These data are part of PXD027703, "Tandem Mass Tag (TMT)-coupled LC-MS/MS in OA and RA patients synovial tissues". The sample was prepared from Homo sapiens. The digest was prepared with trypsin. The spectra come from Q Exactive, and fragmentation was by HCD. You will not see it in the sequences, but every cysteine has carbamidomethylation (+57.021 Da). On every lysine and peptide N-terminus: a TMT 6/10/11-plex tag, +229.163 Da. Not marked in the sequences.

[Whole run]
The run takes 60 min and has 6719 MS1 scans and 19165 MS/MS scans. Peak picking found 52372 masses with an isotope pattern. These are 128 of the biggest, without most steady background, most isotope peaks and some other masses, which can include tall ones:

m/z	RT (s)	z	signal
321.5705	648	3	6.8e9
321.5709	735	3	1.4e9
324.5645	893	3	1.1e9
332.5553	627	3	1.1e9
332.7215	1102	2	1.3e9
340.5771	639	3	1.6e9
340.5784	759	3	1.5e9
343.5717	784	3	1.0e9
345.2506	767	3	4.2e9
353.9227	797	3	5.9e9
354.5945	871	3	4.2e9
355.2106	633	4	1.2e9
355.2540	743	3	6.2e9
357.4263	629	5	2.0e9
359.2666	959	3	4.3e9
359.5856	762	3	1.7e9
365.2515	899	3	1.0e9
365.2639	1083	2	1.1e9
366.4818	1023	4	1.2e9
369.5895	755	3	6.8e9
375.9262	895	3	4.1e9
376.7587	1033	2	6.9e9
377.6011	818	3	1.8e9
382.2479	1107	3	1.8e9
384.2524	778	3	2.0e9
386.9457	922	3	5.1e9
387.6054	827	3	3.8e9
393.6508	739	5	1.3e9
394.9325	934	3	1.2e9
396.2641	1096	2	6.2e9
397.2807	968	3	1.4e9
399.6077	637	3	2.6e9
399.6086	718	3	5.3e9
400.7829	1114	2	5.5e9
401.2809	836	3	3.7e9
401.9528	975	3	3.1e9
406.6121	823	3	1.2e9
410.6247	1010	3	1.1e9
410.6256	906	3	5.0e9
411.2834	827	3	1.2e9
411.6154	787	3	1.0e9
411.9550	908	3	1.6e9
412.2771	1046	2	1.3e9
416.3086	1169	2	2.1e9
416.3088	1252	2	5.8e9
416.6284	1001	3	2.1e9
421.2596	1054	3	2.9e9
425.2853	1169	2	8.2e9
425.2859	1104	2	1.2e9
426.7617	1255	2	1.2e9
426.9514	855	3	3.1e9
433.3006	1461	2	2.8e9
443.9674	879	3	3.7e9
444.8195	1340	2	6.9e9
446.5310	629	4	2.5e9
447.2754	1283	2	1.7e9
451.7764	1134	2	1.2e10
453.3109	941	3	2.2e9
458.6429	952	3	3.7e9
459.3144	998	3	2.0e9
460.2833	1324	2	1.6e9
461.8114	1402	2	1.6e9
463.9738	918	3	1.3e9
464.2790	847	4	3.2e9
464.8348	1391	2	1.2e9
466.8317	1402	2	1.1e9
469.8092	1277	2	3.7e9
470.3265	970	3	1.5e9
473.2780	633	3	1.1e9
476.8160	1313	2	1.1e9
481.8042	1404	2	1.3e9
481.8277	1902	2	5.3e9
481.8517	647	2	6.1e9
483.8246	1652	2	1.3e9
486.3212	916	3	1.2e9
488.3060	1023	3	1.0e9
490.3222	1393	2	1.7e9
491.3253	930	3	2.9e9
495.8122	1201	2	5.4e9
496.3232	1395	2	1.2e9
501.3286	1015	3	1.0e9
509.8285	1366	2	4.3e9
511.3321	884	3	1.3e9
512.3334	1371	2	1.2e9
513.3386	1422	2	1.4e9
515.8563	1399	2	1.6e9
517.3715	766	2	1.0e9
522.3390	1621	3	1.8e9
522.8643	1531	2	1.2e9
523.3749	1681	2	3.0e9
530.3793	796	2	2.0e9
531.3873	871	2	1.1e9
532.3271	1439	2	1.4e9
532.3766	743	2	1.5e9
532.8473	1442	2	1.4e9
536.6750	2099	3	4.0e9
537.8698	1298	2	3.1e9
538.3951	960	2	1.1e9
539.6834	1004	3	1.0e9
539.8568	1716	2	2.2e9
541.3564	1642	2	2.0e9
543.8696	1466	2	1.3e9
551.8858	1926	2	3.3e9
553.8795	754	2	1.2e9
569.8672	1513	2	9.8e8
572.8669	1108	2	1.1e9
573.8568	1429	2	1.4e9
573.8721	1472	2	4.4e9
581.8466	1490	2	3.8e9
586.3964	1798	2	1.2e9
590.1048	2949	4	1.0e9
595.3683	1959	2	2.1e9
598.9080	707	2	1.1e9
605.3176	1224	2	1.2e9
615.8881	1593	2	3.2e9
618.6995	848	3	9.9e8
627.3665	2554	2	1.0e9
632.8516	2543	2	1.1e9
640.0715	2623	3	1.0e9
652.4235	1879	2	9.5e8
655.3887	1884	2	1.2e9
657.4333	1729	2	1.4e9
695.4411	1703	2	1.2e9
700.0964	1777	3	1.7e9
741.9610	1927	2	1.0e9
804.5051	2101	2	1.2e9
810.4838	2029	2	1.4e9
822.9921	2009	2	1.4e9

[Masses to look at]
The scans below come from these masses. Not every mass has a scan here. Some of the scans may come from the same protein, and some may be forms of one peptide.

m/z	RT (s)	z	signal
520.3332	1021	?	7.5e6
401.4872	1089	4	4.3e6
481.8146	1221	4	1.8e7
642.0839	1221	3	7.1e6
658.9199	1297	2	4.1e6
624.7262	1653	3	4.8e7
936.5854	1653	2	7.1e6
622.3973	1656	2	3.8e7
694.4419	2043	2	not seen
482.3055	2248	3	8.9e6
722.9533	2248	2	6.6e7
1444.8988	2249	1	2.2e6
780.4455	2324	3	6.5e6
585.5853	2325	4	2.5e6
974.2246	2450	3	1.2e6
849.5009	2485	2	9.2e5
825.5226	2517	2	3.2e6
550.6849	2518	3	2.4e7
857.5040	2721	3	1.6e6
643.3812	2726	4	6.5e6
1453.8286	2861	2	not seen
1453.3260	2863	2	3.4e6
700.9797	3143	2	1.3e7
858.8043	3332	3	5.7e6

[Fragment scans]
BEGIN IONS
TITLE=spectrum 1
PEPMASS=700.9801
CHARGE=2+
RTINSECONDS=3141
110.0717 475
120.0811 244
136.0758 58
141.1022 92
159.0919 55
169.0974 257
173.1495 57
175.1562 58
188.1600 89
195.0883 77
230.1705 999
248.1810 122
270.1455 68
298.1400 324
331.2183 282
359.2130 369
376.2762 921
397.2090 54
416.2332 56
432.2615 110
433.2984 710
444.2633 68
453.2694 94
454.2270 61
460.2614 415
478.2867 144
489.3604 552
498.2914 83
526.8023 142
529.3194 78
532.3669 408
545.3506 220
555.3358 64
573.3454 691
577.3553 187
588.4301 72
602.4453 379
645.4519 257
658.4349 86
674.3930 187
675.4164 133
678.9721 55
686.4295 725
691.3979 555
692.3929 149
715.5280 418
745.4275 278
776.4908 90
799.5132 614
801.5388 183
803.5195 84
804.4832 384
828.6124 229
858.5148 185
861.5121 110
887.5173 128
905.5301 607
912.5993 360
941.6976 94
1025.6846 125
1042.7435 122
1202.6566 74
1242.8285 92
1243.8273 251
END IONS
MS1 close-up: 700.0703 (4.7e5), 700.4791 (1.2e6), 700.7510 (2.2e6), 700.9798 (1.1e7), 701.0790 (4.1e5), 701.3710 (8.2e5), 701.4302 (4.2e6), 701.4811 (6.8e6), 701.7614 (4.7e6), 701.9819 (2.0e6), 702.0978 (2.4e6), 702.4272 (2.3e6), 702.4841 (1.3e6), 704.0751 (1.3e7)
Shortlist: {"ETLILLLK": "99%"}
From: von Willebrand factor A domain-containing protein 5A (VWA5A, O00534)
Matched peaks:
- y1, 376.2762
- y2, 489.3604
- y3, 602.4453
- y4, 715.5280
- y5, 828.6124
- y6, 941.6976
- y7, 1042.7435
- b1, 359.2130
- b2, 460.2614
- b3, 573.3454
- b4, 686.4295
- b5, 799.5132
- b6, 912.5993
- b7, 1025.6846
- b3-H2O, 555.3358
- a1, 331.2183
- a2, 432.2615
- a3, 545.3506
- a4, 658.4349
- whole tag, 230.1705
Further peaks fit a co-eluting peptide: TTIEAIHGLMSQVIK/3 at m/z 700.42, with y3 588.4301, b4 674.3930, b5 745.4275, y5 803.5195, b6 858.5148

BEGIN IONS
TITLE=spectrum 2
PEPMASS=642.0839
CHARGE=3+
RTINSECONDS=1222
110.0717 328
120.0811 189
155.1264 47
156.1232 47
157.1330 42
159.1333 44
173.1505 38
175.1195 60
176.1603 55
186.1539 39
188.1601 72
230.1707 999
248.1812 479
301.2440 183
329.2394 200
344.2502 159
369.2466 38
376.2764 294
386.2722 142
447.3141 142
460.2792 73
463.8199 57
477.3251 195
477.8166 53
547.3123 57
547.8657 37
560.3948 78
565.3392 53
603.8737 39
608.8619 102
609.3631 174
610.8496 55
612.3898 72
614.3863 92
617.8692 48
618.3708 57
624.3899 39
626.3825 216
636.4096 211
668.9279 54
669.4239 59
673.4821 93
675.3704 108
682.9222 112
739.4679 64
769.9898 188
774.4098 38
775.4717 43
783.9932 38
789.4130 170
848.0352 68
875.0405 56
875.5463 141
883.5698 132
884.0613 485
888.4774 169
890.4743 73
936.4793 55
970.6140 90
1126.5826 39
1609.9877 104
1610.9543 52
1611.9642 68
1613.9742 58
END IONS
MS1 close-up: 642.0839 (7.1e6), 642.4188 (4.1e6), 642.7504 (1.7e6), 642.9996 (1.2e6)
Shortlist: {"RPNKPAELIAK": "99%"}
From: Cullin-4B (CUL4B, Q13620) (or a close relative)
Matched peaks:
- y1, 376.2764
- y2, 447.3141
- y3, 560.3948
- y4, 673.4821
- y7, 970.6140
- y10²⁺, 769.9898
- b1, 386.2722
- b4²⁺, 477.8166
- b7²⁺, 626.3825
- b8²⁺, 682.9222
- b9²⁺, 739.4679
- b7-NH3²⁺, 617.8692
- p-NH3³⁺, 636.4096
- whole tag, 230.1707
- b7-NH3²⁺ isotope, 618.3708

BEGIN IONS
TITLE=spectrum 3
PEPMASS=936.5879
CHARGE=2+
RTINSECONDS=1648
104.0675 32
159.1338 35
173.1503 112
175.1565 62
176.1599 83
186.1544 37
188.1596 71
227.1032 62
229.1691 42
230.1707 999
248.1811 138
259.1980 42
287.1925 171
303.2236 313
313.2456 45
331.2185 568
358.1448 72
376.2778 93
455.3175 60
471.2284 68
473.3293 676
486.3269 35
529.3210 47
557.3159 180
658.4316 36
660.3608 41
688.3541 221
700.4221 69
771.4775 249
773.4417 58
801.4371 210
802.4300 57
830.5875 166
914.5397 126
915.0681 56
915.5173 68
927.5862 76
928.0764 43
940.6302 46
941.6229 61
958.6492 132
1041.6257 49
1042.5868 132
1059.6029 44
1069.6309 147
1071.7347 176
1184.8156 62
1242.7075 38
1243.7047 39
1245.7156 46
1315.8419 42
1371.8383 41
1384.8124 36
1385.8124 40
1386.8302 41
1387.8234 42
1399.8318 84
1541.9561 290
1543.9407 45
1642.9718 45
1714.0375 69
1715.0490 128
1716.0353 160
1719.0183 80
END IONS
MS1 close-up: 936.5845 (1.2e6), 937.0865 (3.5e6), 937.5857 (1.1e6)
Shortlist: {"TPEMIIQKPK": "99%"}
From: Neuroblast differentiation-associated protein AHNAK (AHNAK, Q09666)
Matched peaks:
- y1, 376.2778
- y2, 473.3293
- y3, 830.5875
- y4, 958.6492
- y5, 1071.7347
- y6, 1184.8156
- y7, 1315.8419
- y7²⁺, 658.4316
- y9, 1541.9561
- y9²⁺, 771.4775
- b1, 331.2185
- b3, 557.3159
- b4, 688.3541
- b5, 801.4371
- b6, 914.5397
- b7, 1042.5868
- b8, 1399.8318
- b8²⁺, 700.4221
- y2-H2O, 455.3175
- y4-H2O, 940.6302
- y4-NH3, 941.6229
- a1, 303.2236
- a3, 529.3210
- a4, 660.3608
- a5, 773.4417
- a8, 1371.8383
- p-H2O²⁺, 927.5862
- p-NH3²⁺, 928.0764
- int(PE), 227.1032
- int(PEM), 358.1448
- int(PEMI), 471.2284
- int(QK), 486.3269
- whole tag, 230.1707

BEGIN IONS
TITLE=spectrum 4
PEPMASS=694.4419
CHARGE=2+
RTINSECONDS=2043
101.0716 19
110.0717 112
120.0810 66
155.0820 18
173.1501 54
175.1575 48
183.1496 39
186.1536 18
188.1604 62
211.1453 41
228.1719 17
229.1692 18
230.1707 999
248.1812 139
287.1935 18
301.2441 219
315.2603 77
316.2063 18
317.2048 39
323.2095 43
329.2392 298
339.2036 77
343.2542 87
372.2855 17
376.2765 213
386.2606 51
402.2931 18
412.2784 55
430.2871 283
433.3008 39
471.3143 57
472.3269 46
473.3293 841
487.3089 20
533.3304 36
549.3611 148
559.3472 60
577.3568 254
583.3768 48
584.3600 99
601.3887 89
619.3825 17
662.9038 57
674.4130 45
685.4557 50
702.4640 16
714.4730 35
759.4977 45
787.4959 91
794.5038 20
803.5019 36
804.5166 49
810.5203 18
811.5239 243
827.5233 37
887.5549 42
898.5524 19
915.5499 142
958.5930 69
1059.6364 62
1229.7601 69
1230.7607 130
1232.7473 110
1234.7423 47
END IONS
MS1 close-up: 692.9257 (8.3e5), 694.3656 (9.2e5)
Shortlist: {"VTFPLQPK": "99%"}
From: von Willebrand factor A domain-containing protein 5A (VWA5A, O00534)
Matched peaks:
- y1, 376.2765
- y2, 473.3293
- y3, 601.3887
- y4, 714.4730
- y5, 811.5239
- y6, 958.5930
- y7, 1059.6364
- b1, 329.2392
- b2, 430.2871
- b3, 577.3568
- b4, 674.4130
- b5, 787.4959
- b6, 915.5499
- y3-H2O, 583.3768
- y3-NH3, 584.3600
- y5-NH3, 794.5038
- b2-H2O, 412.2784
- b3-H2O, 559.3472
- a1, 301.2441
- a2, 402.2931
- a3, 549.3611
- a5, 759.4977
- a6, 887.5549
- int(PL-CO), 183.1496
- int(PL), 211.1453
- int(PLQ), 339.2036
- imm. Q, 101.0716
- imm. F, 120.0810
- whole tag, 230.1707

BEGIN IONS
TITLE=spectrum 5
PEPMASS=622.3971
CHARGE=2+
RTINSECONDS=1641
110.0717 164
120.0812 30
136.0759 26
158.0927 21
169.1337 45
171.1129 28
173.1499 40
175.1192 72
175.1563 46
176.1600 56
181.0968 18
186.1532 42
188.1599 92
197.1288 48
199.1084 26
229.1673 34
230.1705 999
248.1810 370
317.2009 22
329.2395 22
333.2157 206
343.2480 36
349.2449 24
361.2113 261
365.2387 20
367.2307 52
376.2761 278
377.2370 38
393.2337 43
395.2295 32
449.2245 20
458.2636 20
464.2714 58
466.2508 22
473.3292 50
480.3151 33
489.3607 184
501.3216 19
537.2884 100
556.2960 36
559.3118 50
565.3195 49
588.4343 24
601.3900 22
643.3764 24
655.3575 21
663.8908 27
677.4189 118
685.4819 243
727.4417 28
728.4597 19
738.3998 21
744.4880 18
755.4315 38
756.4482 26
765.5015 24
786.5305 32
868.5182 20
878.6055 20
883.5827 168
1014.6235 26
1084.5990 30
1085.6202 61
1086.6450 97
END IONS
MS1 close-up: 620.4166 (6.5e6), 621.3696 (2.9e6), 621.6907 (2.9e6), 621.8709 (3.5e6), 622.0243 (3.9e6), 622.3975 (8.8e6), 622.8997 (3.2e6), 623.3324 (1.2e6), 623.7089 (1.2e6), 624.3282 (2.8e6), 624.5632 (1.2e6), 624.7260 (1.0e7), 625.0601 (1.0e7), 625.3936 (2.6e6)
Shortlist: {"MPTPVIK": "99%"}
From: Fumarate hydratase, mitochondrial (FH, P07954)
Matched peaks:
- y1, 376.2761
- y2, 489.3607
- y3, 588.4343
- y4, 685.4819
- y4²⁺, 343.2480
- y5, 786.5305
- y6, 883.5827
- b1, 361.2113
- b2, 458.2636
- b3, 559.3118
- b5, 755.4315
- b6, 868.5182
- a1, 333.2157
- a5, 727.4417
- int(PTPV), 395.2295
- whole tag, 230.1705

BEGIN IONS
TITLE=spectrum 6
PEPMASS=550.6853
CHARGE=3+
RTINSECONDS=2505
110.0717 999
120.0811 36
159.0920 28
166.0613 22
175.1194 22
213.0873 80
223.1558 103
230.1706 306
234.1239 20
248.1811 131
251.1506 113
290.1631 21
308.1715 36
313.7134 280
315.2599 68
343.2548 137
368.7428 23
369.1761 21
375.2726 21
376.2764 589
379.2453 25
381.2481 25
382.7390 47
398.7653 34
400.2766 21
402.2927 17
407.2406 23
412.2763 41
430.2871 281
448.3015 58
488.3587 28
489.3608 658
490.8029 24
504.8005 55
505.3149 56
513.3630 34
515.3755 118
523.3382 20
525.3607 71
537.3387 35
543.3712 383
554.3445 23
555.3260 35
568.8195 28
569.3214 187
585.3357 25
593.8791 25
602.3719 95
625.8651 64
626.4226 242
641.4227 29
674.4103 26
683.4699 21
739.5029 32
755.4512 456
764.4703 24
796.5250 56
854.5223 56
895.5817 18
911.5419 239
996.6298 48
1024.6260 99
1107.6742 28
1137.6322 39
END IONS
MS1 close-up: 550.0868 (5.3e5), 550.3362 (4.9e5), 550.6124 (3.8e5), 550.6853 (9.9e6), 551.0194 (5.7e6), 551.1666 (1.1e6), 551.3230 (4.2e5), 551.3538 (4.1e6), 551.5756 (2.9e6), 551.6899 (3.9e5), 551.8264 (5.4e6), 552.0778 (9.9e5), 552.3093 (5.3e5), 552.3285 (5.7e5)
Shortlist: {"ISIPDVGLHLK": "99%"}
From: Neuroblast differentiation-associated protein AHNAK (AHNAK, Q09666)
Matched peaks:
- y1, 376.2764
- y2, 489.3608
- y3, 626.4226
- y3²⁺, 313.7134
- y4, 739.5029
- y5, 796.5250
- y5²⁺, 398.7653
- y6²⁺, 448.3015
- y8, 1107.6742
- y8²⁺, 554.3445
- b1, 343.2548
- b2, 430.2871
- b3, 543.3712
- b5, 755.4512
- b6, 854.5223
- b7, 911.5419
- b8, 1024.6260
- y9-NH3²⁺, 602.3719
- b2-H2O, 412.2763
- b3-H2O, 525.3607
- a1, 315.2599
- a2, 402.2927
- a3, 515.3755
- a8, 996.6298
- int(PD), 213.0873
- int(LH-CO), 223.1558
- int(LH), 251.1506
- int(GLH), 308.1715
- int(PDVG), 369.1761
- int(VGLH), 407.2406
- imm. H, 110.0717
- whole tag, 230.1706

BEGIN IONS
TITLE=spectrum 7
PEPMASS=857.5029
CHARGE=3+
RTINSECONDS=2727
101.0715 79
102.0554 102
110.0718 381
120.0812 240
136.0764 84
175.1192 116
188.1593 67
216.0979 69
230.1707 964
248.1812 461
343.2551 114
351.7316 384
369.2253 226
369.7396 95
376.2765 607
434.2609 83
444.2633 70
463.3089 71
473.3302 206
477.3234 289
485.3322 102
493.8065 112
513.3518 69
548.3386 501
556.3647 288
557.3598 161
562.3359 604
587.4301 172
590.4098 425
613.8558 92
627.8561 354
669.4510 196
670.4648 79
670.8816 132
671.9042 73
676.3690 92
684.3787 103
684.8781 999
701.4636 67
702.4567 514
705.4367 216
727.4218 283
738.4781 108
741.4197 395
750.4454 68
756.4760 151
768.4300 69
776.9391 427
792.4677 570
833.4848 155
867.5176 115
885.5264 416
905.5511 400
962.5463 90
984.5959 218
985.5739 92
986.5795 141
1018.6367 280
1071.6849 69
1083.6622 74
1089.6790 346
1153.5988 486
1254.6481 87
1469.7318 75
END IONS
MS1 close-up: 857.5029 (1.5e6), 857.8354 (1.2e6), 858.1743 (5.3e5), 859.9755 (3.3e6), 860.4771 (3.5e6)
Shortlist: {"KN[+0.9840]GGLGHMNIALLSDLTK": "99%"}
From: Thioredoxin-dependent peroxide reductase, mitochondrial (PRDX3, P30048)
Matched peaks:
- y1, 376.2765
- y2, 477.3234
- y3, 590.4098
- y4, 705.4367
- y5, 792.4677
- y6, 905.5511
- y7, 1018.6367
- y8, 1089.6790
- b1, 587.4301
- b2, 702.4567
- b2²⁺, 351.7316
- b6²⁺, 493.8065
- b7²⁺, 562.3359
- b8²⁺, 627.8561
- b9²⁺, 684.8781
- b10²⁺, 741.4197
- b11²⁺, 776.9391
- b12²⁺, 833.4848
- b9-NH3²⁺, 676.3690
- b11-NH3²⁺, 768.4300
- imm. H, 110.0718
- whole tag, 230.1707

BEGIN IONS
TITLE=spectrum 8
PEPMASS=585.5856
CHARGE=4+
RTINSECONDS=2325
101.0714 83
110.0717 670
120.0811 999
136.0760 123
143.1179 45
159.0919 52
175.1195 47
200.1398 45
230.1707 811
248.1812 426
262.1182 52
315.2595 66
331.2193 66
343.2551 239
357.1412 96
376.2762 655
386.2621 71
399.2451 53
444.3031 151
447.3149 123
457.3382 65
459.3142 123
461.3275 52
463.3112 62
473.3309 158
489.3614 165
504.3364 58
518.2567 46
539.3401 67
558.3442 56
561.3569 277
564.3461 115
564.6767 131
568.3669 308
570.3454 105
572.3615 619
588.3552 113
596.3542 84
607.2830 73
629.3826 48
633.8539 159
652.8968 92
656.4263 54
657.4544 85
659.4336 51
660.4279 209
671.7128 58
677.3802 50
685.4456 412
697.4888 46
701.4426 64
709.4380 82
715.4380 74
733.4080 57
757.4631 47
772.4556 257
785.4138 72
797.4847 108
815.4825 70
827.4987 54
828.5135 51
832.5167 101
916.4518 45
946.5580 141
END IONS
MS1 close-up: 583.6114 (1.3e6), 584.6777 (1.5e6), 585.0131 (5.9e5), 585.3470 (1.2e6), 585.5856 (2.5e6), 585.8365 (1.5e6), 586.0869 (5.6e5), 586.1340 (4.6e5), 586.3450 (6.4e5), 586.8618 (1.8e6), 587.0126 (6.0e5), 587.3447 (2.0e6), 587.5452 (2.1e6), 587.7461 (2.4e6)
Shortlist: {"LPQFGISTPGSDLHVNAK": "99%"}
From: Neuroblast differentiation-associated protein AHNAK (AHNAK, Q09666)
Matched peaks:
- y1, 376.2762
- y2, 447.3149
- y3, 561.3569
- y4, 660.4279
- y5, 797.4847
- y5²⁺, 399.2451
- y10²⁺, 633.8539
- b1, 343.2551
- b3, 568.3669
- b4, 715.4380
- b5, 772.4556
- a1, 315.2595
- int(PGSD), 357.1412
- int(PGSDLH), 607.2830
- imm. Q, 101.0714
- imm. H, 110.0717
- imm. F, 120.0811
- whole tag, 230.1707

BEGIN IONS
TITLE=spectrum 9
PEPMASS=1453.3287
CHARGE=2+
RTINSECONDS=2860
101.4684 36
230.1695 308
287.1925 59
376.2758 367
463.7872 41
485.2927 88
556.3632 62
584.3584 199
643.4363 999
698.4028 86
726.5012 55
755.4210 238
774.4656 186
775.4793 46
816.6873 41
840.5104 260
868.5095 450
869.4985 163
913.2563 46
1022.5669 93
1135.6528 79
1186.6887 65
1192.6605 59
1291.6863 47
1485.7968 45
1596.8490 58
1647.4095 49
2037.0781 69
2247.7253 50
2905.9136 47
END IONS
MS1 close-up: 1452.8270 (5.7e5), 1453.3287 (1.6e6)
Shortlist: {"GPTVGGGLPGIGVQGLEGNLQMPGIK with an M+1 precursor": "90%"}
From: Neuroblast differentiation-associated protein AHNAK (AHNAK, Q09666)
Matched peaks:
- y1, 376.2758
- y4, 643.4363
- y5, 774.4656
- y9, 1186.6887
- b1, 287.1925
- b3, 485.2927
- b4, 584.3584
- b6, 698.4028
- b7, 755.4210
- b8, 868.5095
- b10, 1022.5669
- b11, 1135.6528
- y13-NH3, 1596.8490
- a4, 556.3632
- a8, 840.5104
- whole tag, 230.1695

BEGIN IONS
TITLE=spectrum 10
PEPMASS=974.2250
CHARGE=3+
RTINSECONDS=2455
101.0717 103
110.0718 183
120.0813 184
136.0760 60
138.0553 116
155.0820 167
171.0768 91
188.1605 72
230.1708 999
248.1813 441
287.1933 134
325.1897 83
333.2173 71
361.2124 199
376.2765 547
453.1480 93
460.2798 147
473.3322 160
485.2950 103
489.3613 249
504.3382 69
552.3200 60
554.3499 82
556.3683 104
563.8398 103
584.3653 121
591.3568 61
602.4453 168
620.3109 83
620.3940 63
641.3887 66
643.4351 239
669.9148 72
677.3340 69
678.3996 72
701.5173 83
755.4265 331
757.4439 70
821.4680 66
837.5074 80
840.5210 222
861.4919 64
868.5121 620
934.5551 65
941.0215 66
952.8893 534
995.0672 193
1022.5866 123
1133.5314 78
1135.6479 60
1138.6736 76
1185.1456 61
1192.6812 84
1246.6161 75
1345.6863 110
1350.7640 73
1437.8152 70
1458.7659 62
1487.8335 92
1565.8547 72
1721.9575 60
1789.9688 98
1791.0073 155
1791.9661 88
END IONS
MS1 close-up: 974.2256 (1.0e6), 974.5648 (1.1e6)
Shortlist: {"GPTVGGGLPGIGVQGLEGNLQM[+15.9949]PGIK": "90%"}
From: Neuroblast differentiation-associated protein AHNAK (AHNAK, Q09666)
Matched peaks:
- y1, 376.2765
- y2, 489.3613
- y4, 643.4351
- b1, 287.1933
- b3, 485.2950
- b4, 584.3653
- b5, 641.3887
- b7, 755.4265
- b8, 868.5121
- b10, 1022.5866
- b12, 1192.6812
- y16-H2O²⁺, 941.0215
- a4, 556.3683
- a8, 840.5210
- p-CH4SO³⁺, 952.8893
- int(GGLP), 325.1897
- int(PGIGVQ), 552.3200
- imm. Q, 101.0717
- whole tag, 230.1708

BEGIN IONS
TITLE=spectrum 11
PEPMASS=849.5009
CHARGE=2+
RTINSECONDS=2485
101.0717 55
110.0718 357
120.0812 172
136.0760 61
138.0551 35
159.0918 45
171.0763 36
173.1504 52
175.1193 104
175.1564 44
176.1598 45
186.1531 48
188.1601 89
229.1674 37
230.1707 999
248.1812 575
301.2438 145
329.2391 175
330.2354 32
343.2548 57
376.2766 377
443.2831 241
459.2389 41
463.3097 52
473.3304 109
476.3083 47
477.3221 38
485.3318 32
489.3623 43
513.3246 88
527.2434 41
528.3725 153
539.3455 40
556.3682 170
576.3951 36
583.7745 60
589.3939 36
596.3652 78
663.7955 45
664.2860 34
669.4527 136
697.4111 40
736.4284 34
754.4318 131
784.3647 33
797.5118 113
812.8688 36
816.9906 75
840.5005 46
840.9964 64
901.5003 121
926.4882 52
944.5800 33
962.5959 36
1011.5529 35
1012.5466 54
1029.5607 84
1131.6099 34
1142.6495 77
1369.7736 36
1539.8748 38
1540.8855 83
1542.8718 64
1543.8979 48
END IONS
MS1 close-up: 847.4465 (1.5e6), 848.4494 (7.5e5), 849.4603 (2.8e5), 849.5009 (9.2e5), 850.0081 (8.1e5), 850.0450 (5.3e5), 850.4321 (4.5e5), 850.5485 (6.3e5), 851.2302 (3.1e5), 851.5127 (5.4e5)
Shortlist: {"VNIIQFGTGYK": "90%"}
From: Protein mono-ADP-ribosyltransferase PARP4 (PARP4, Q9UKK3)
Matched peaks:
- y1, 376.2766
- y2, 539.3455
- y3, 596.3652
- y4, 697.4111
- y5, 754.4318
- y6, 901.5003
- y7, 1029.5607
- y8, 1142.6495
- y10, 1369.7736
- b1, 329.2391
- b2, 443.2831
- b3, 556.3682
- b4, 669.4527
- b5, 797.5118
- b6, 944.5800
- y5-H2O, 736.4284
- y7-H2O, 1011.5529
- a1, 301.2438
- a3, 528.3725
- p-H2O²⁺, 840.5005
- p-NH3²⁺, 840.9964
- imm. Q, 101.0717
- imm. F, 120.0812
- imm. Y, 136.0760
- whole tag, 230.1707

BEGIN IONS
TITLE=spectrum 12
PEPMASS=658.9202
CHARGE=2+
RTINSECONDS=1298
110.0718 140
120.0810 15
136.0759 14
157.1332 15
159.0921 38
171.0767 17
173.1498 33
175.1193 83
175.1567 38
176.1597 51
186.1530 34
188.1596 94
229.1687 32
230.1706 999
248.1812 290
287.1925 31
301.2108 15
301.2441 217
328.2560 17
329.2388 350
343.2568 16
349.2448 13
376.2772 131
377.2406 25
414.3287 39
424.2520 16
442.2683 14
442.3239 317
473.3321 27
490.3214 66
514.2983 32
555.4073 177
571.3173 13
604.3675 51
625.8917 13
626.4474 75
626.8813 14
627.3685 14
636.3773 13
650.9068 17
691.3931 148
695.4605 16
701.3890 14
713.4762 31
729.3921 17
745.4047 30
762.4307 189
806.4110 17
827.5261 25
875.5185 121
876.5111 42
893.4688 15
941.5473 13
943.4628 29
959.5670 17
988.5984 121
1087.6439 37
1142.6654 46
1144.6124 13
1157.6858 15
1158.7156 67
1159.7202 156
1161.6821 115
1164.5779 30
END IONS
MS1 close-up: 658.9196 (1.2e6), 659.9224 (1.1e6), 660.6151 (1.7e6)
Shortlist: {"VLIASNNK": "99%"}
From: Leucine-rich repeat and calponin homology domain-containing protein 1 (LRCH1, Q9Y2L9) (or a close relative)
Matched peaks:
- y1, 376.2772
- y2, 490.3214
- y3, 604.3675
- y4, 691.3931
- y5, 762.4307
- y6, 875.5185
- y7, 988.5984
- b1, 329.2388
- b2, 442.3239
- b3, 555.4073
- b4, 626.4474
- b5, 713.4762
- b6, 827.5261
- y5-NH3, 745.4047
- b5-H2O, 695.4605
- a1, 301.2441
- a2, 414.3287
- whole tag, 230.1706

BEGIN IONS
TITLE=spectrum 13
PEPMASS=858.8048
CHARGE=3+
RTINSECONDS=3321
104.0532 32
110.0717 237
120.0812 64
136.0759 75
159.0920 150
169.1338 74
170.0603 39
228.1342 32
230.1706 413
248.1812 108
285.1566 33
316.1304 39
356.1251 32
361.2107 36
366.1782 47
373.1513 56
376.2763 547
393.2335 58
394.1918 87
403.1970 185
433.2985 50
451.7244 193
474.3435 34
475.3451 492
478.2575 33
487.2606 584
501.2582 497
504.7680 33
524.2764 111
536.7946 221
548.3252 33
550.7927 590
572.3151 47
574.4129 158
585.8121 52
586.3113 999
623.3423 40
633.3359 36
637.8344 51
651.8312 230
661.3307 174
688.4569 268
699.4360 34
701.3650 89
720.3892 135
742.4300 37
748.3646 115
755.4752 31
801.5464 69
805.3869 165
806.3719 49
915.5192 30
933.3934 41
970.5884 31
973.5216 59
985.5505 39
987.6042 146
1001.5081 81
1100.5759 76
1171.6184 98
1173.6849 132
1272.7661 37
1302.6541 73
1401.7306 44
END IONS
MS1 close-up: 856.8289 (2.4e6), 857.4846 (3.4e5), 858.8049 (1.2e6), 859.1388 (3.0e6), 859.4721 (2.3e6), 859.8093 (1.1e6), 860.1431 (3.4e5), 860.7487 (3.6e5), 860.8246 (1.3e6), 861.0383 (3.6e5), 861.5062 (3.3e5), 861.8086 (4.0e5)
Shortlist: {"YMHSGPVVAMVWEGLNVVK": "99%"}
From: Isoform 3 of Nucleoside diphosphate kinase B (NME2, P22392-2) (or a close relative)
Matched peaks:
- y1, 376.2763
- y2, 475.3451
- y3, 574.4129
- y4, 688.4569
- y5, 801.5464
- y7, 987.6042
- y8, 1173.6849
- b1, 393.2335
- b2, 524.2764
- b3, 661.3307
- b4, 748.3646
- b5, 805.3869
- b5²⁺, 403.1970
- b6²⁺, 451.7244
- b7, 1001.5081
- b7²⁺, 501.2582
- b8, 1100.5759
- b8²⁺, 550.7927
- b9, 1171.6184
- b9²⁺, 586.3113
- b10, 1302.6541
- b10²⁺, 651.8312
- b11, 1401.7306
- b11²⁺, 701.3650
- b5-H2O²⁺, 394.1918
- a3, 633.3359
- int(LN), 228.1342
- int(GLN), 285.1566
- int(WE), 316.1304
- int(WEG), 373.1513
- imm. M, 104.0532
- imm. H, 110.0717
- imm. Y, 136.0759
- imm. W, 159.0920
- whole tag, 230.1706

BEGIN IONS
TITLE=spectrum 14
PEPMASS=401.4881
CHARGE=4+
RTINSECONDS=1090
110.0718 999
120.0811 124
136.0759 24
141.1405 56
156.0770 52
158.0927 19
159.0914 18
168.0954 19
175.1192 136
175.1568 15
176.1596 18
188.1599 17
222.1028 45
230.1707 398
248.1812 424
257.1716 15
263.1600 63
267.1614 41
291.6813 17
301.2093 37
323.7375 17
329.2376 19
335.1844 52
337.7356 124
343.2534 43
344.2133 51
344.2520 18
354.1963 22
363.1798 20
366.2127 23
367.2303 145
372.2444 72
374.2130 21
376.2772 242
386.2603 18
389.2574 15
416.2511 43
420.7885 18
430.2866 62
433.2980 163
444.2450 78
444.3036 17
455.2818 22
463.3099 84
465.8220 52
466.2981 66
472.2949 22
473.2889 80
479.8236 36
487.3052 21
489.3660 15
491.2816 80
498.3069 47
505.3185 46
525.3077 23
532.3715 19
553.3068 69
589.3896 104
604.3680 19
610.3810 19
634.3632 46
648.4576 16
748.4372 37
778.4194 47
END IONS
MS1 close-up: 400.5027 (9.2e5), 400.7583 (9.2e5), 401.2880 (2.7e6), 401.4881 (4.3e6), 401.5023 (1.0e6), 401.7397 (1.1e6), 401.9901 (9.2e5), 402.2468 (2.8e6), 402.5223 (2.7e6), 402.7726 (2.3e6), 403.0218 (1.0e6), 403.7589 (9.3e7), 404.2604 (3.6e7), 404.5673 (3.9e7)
Shortlist: {"WHPGAHVGVGK": "95%"}
From: Large ribosomal subunit protein bL27m (MRPL27, Q9P0M9)
Matched peaks:
- y1, 376.2772
- y2, 433.2980
- y3, 532.3715
- y4, 589.3896
- b1, 416.2511
- b2, 553.3068
- b4²⁺, 354.1963
- b5, 778.4194
- int(HPGA), 363.1798
- imm. H, 110.0718
- imm. W, 159.0914
- whole tag, 230.1707

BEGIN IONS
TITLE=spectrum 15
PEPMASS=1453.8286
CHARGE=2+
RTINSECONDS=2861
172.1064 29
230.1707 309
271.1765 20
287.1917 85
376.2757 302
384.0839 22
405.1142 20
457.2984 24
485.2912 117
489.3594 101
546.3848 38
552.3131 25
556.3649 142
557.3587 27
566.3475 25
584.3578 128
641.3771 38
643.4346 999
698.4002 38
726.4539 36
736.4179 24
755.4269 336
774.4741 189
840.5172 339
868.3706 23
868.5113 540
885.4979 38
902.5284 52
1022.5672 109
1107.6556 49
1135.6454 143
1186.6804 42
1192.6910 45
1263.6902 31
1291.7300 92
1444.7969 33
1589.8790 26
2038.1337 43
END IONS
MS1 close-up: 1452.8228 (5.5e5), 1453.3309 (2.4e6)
Shortlist: {"GPTVGGGLPGIGVQGLEGNLQMPGIK with an M+2 precursor": "90%", "GPTVGGGLPGIGVQ[+0.9840]GLEGNLQMPGIK with an M+1 precursor": "10%"}
From: Neuroblast differentiation-associated protein AHNAK (AHNAK, Q09666)
Matched peaks, assuming the first:
- y1, 376.2757
- y2, 489.3594
- y3, 546.3848
- y4, 643.4346
- y5, 774.4741
- y6, 902.5284
- y9, 1186.6804
- y15²⁺, 885.4979
- b1, 287.1917
- b3, 485.2912
- b4, 584.3578
- b5, 641.3771
- b6, 698.4002
- b7, 755.4269
- b8, 868.5113
- b10, 1022.5672
- b11, 1135.6454
- b12, 1192.6910
- b4-H2O, 566.3475
- a3, 457.2984
- a4, 556.3649
- a8, 840.5172
- int(PGIGVQ), 552.3131
- whole tag, 230.1707

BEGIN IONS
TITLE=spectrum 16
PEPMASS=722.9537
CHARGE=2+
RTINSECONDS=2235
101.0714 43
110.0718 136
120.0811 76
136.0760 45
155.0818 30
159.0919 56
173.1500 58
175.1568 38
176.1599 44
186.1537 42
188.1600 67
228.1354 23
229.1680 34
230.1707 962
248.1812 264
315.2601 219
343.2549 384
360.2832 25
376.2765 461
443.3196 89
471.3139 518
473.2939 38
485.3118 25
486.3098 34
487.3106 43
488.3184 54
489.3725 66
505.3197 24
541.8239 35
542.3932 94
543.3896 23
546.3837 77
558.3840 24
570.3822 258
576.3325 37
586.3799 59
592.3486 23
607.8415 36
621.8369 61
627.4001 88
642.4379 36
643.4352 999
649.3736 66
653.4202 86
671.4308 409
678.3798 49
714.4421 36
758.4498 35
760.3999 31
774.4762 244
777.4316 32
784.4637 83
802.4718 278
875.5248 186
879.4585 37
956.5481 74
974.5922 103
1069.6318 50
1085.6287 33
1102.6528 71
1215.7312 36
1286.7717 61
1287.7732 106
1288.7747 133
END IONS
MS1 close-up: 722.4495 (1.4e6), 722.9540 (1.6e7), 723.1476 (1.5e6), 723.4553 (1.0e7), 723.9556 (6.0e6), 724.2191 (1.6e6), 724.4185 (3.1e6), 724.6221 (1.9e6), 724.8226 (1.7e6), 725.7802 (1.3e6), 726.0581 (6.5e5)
Shortlist: {"LQVTMPGIK": "99%"}
From: Neuroblast differentiation-associated protein AHNAK (AHNAK, Q09666)
Matched peaks:
- y1, 376.2765
- y3, 546.3837
- y4, 643.4352
- y5, 774.4762
- y6, 875.5248
- y7, 974.5922
- y8, 1102.6528
- b1, 343.2549
- b2, 471.3139
- b3, 570.3822
- b4, 671.4308
- b5, 802.4718
- b7, 956.5481
- b8, 1069.6318
- y8-NH3, 1085.6287
- b4-H2O, 653.4202
- b5-H2O, 784.4637
- a1, 315.2601
- a2, 443.3196
- a3, 542.3932
- p-NH3²⁺, 714.4421
- int(PG), 155.0818
- int(QV), 228.1354
- imm. Q, 101.0714
- whole tag, 230.1707

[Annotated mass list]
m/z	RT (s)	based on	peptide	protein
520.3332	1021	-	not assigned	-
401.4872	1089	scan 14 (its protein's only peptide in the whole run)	WHPGAHVGVGK	MRPL27 (rests on one peptide)
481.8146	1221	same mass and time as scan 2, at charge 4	RPNKPAELIAK	CUL4B (or a close relative)
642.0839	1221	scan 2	RPNKPAELIAK	CUL4B (or a close relative)
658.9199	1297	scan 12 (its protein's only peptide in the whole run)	VLIASNNK	LRCH1 (or a close relative) (rests on one peptide)
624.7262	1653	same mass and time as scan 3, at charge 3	TPEMIIQKPK	AHNAK
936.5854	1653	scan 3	TPEMIIQKPK	AHNAK
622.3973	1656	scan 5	MPTPVIK	FH
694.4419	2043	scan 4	VTFPLQPK	VWA5A
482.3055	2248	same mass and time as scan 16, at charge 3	LQVTMPGIK	AHNAK
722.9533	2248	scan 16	LQVTMPGIK	AHNAK
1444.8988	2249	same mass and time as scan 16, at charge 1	LQVTMPGIK	AHNAK
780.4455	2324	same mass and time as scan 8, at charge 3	LPQFGISTPGSDLHVNAK	AHNAK
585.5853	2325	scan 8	LPQFGISTPGSDLHVNAK	AHNAK
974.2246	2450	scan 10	GPTVGGGLPGIGVQGLEGNLQM[+15.9949]PGIK	AHNAK
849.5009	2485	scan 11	VNIIQFGTGYK	PARP4
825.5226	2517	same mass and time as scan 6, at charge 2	ISIPDVGLHLK	AHNAK
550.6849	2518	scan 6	ISIPDVGLHLK	AHNAK
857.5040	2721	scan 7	KN[+0.9840]GGLGHMNIALLSDLTK	PRDX3
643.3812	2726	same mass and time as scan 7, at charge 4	KN[+0.9840]GGLGHMNIALLSDLTK	PRDX3
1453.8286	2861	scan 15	GPTVGGGLPGIGVQGLEGNLQMPGIK with an M+2 precursor	AHNAK
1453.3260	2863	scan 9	GPTVGGGLPGIGVQGLEGNLQMPGIK with an M+1 precursor	AHNAK
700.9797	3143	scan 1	ETLILLLK	VWA5A
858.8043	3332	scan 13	YMHSGPVVAMVWEGLNVVK	NME2 (or a close relative)

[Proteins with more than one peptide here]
- Scans 1 and 4: 2 peptides of von Willebrand factor A domain-containing protein 5A (VWA5A, O00534). These scans cover residues 311-318 and 531-538 of its 786 residues.
- Scans 3, 6, 8, 9, 10, 15 and 16: 5 peptides of Neuroblast differentiation-associated protein AHNAK (AHNAK, Q09666). These scans cover residues 244-252, 490-499, 1451-1461, 5408-5425 and 5473-5498 of its 5890 residues.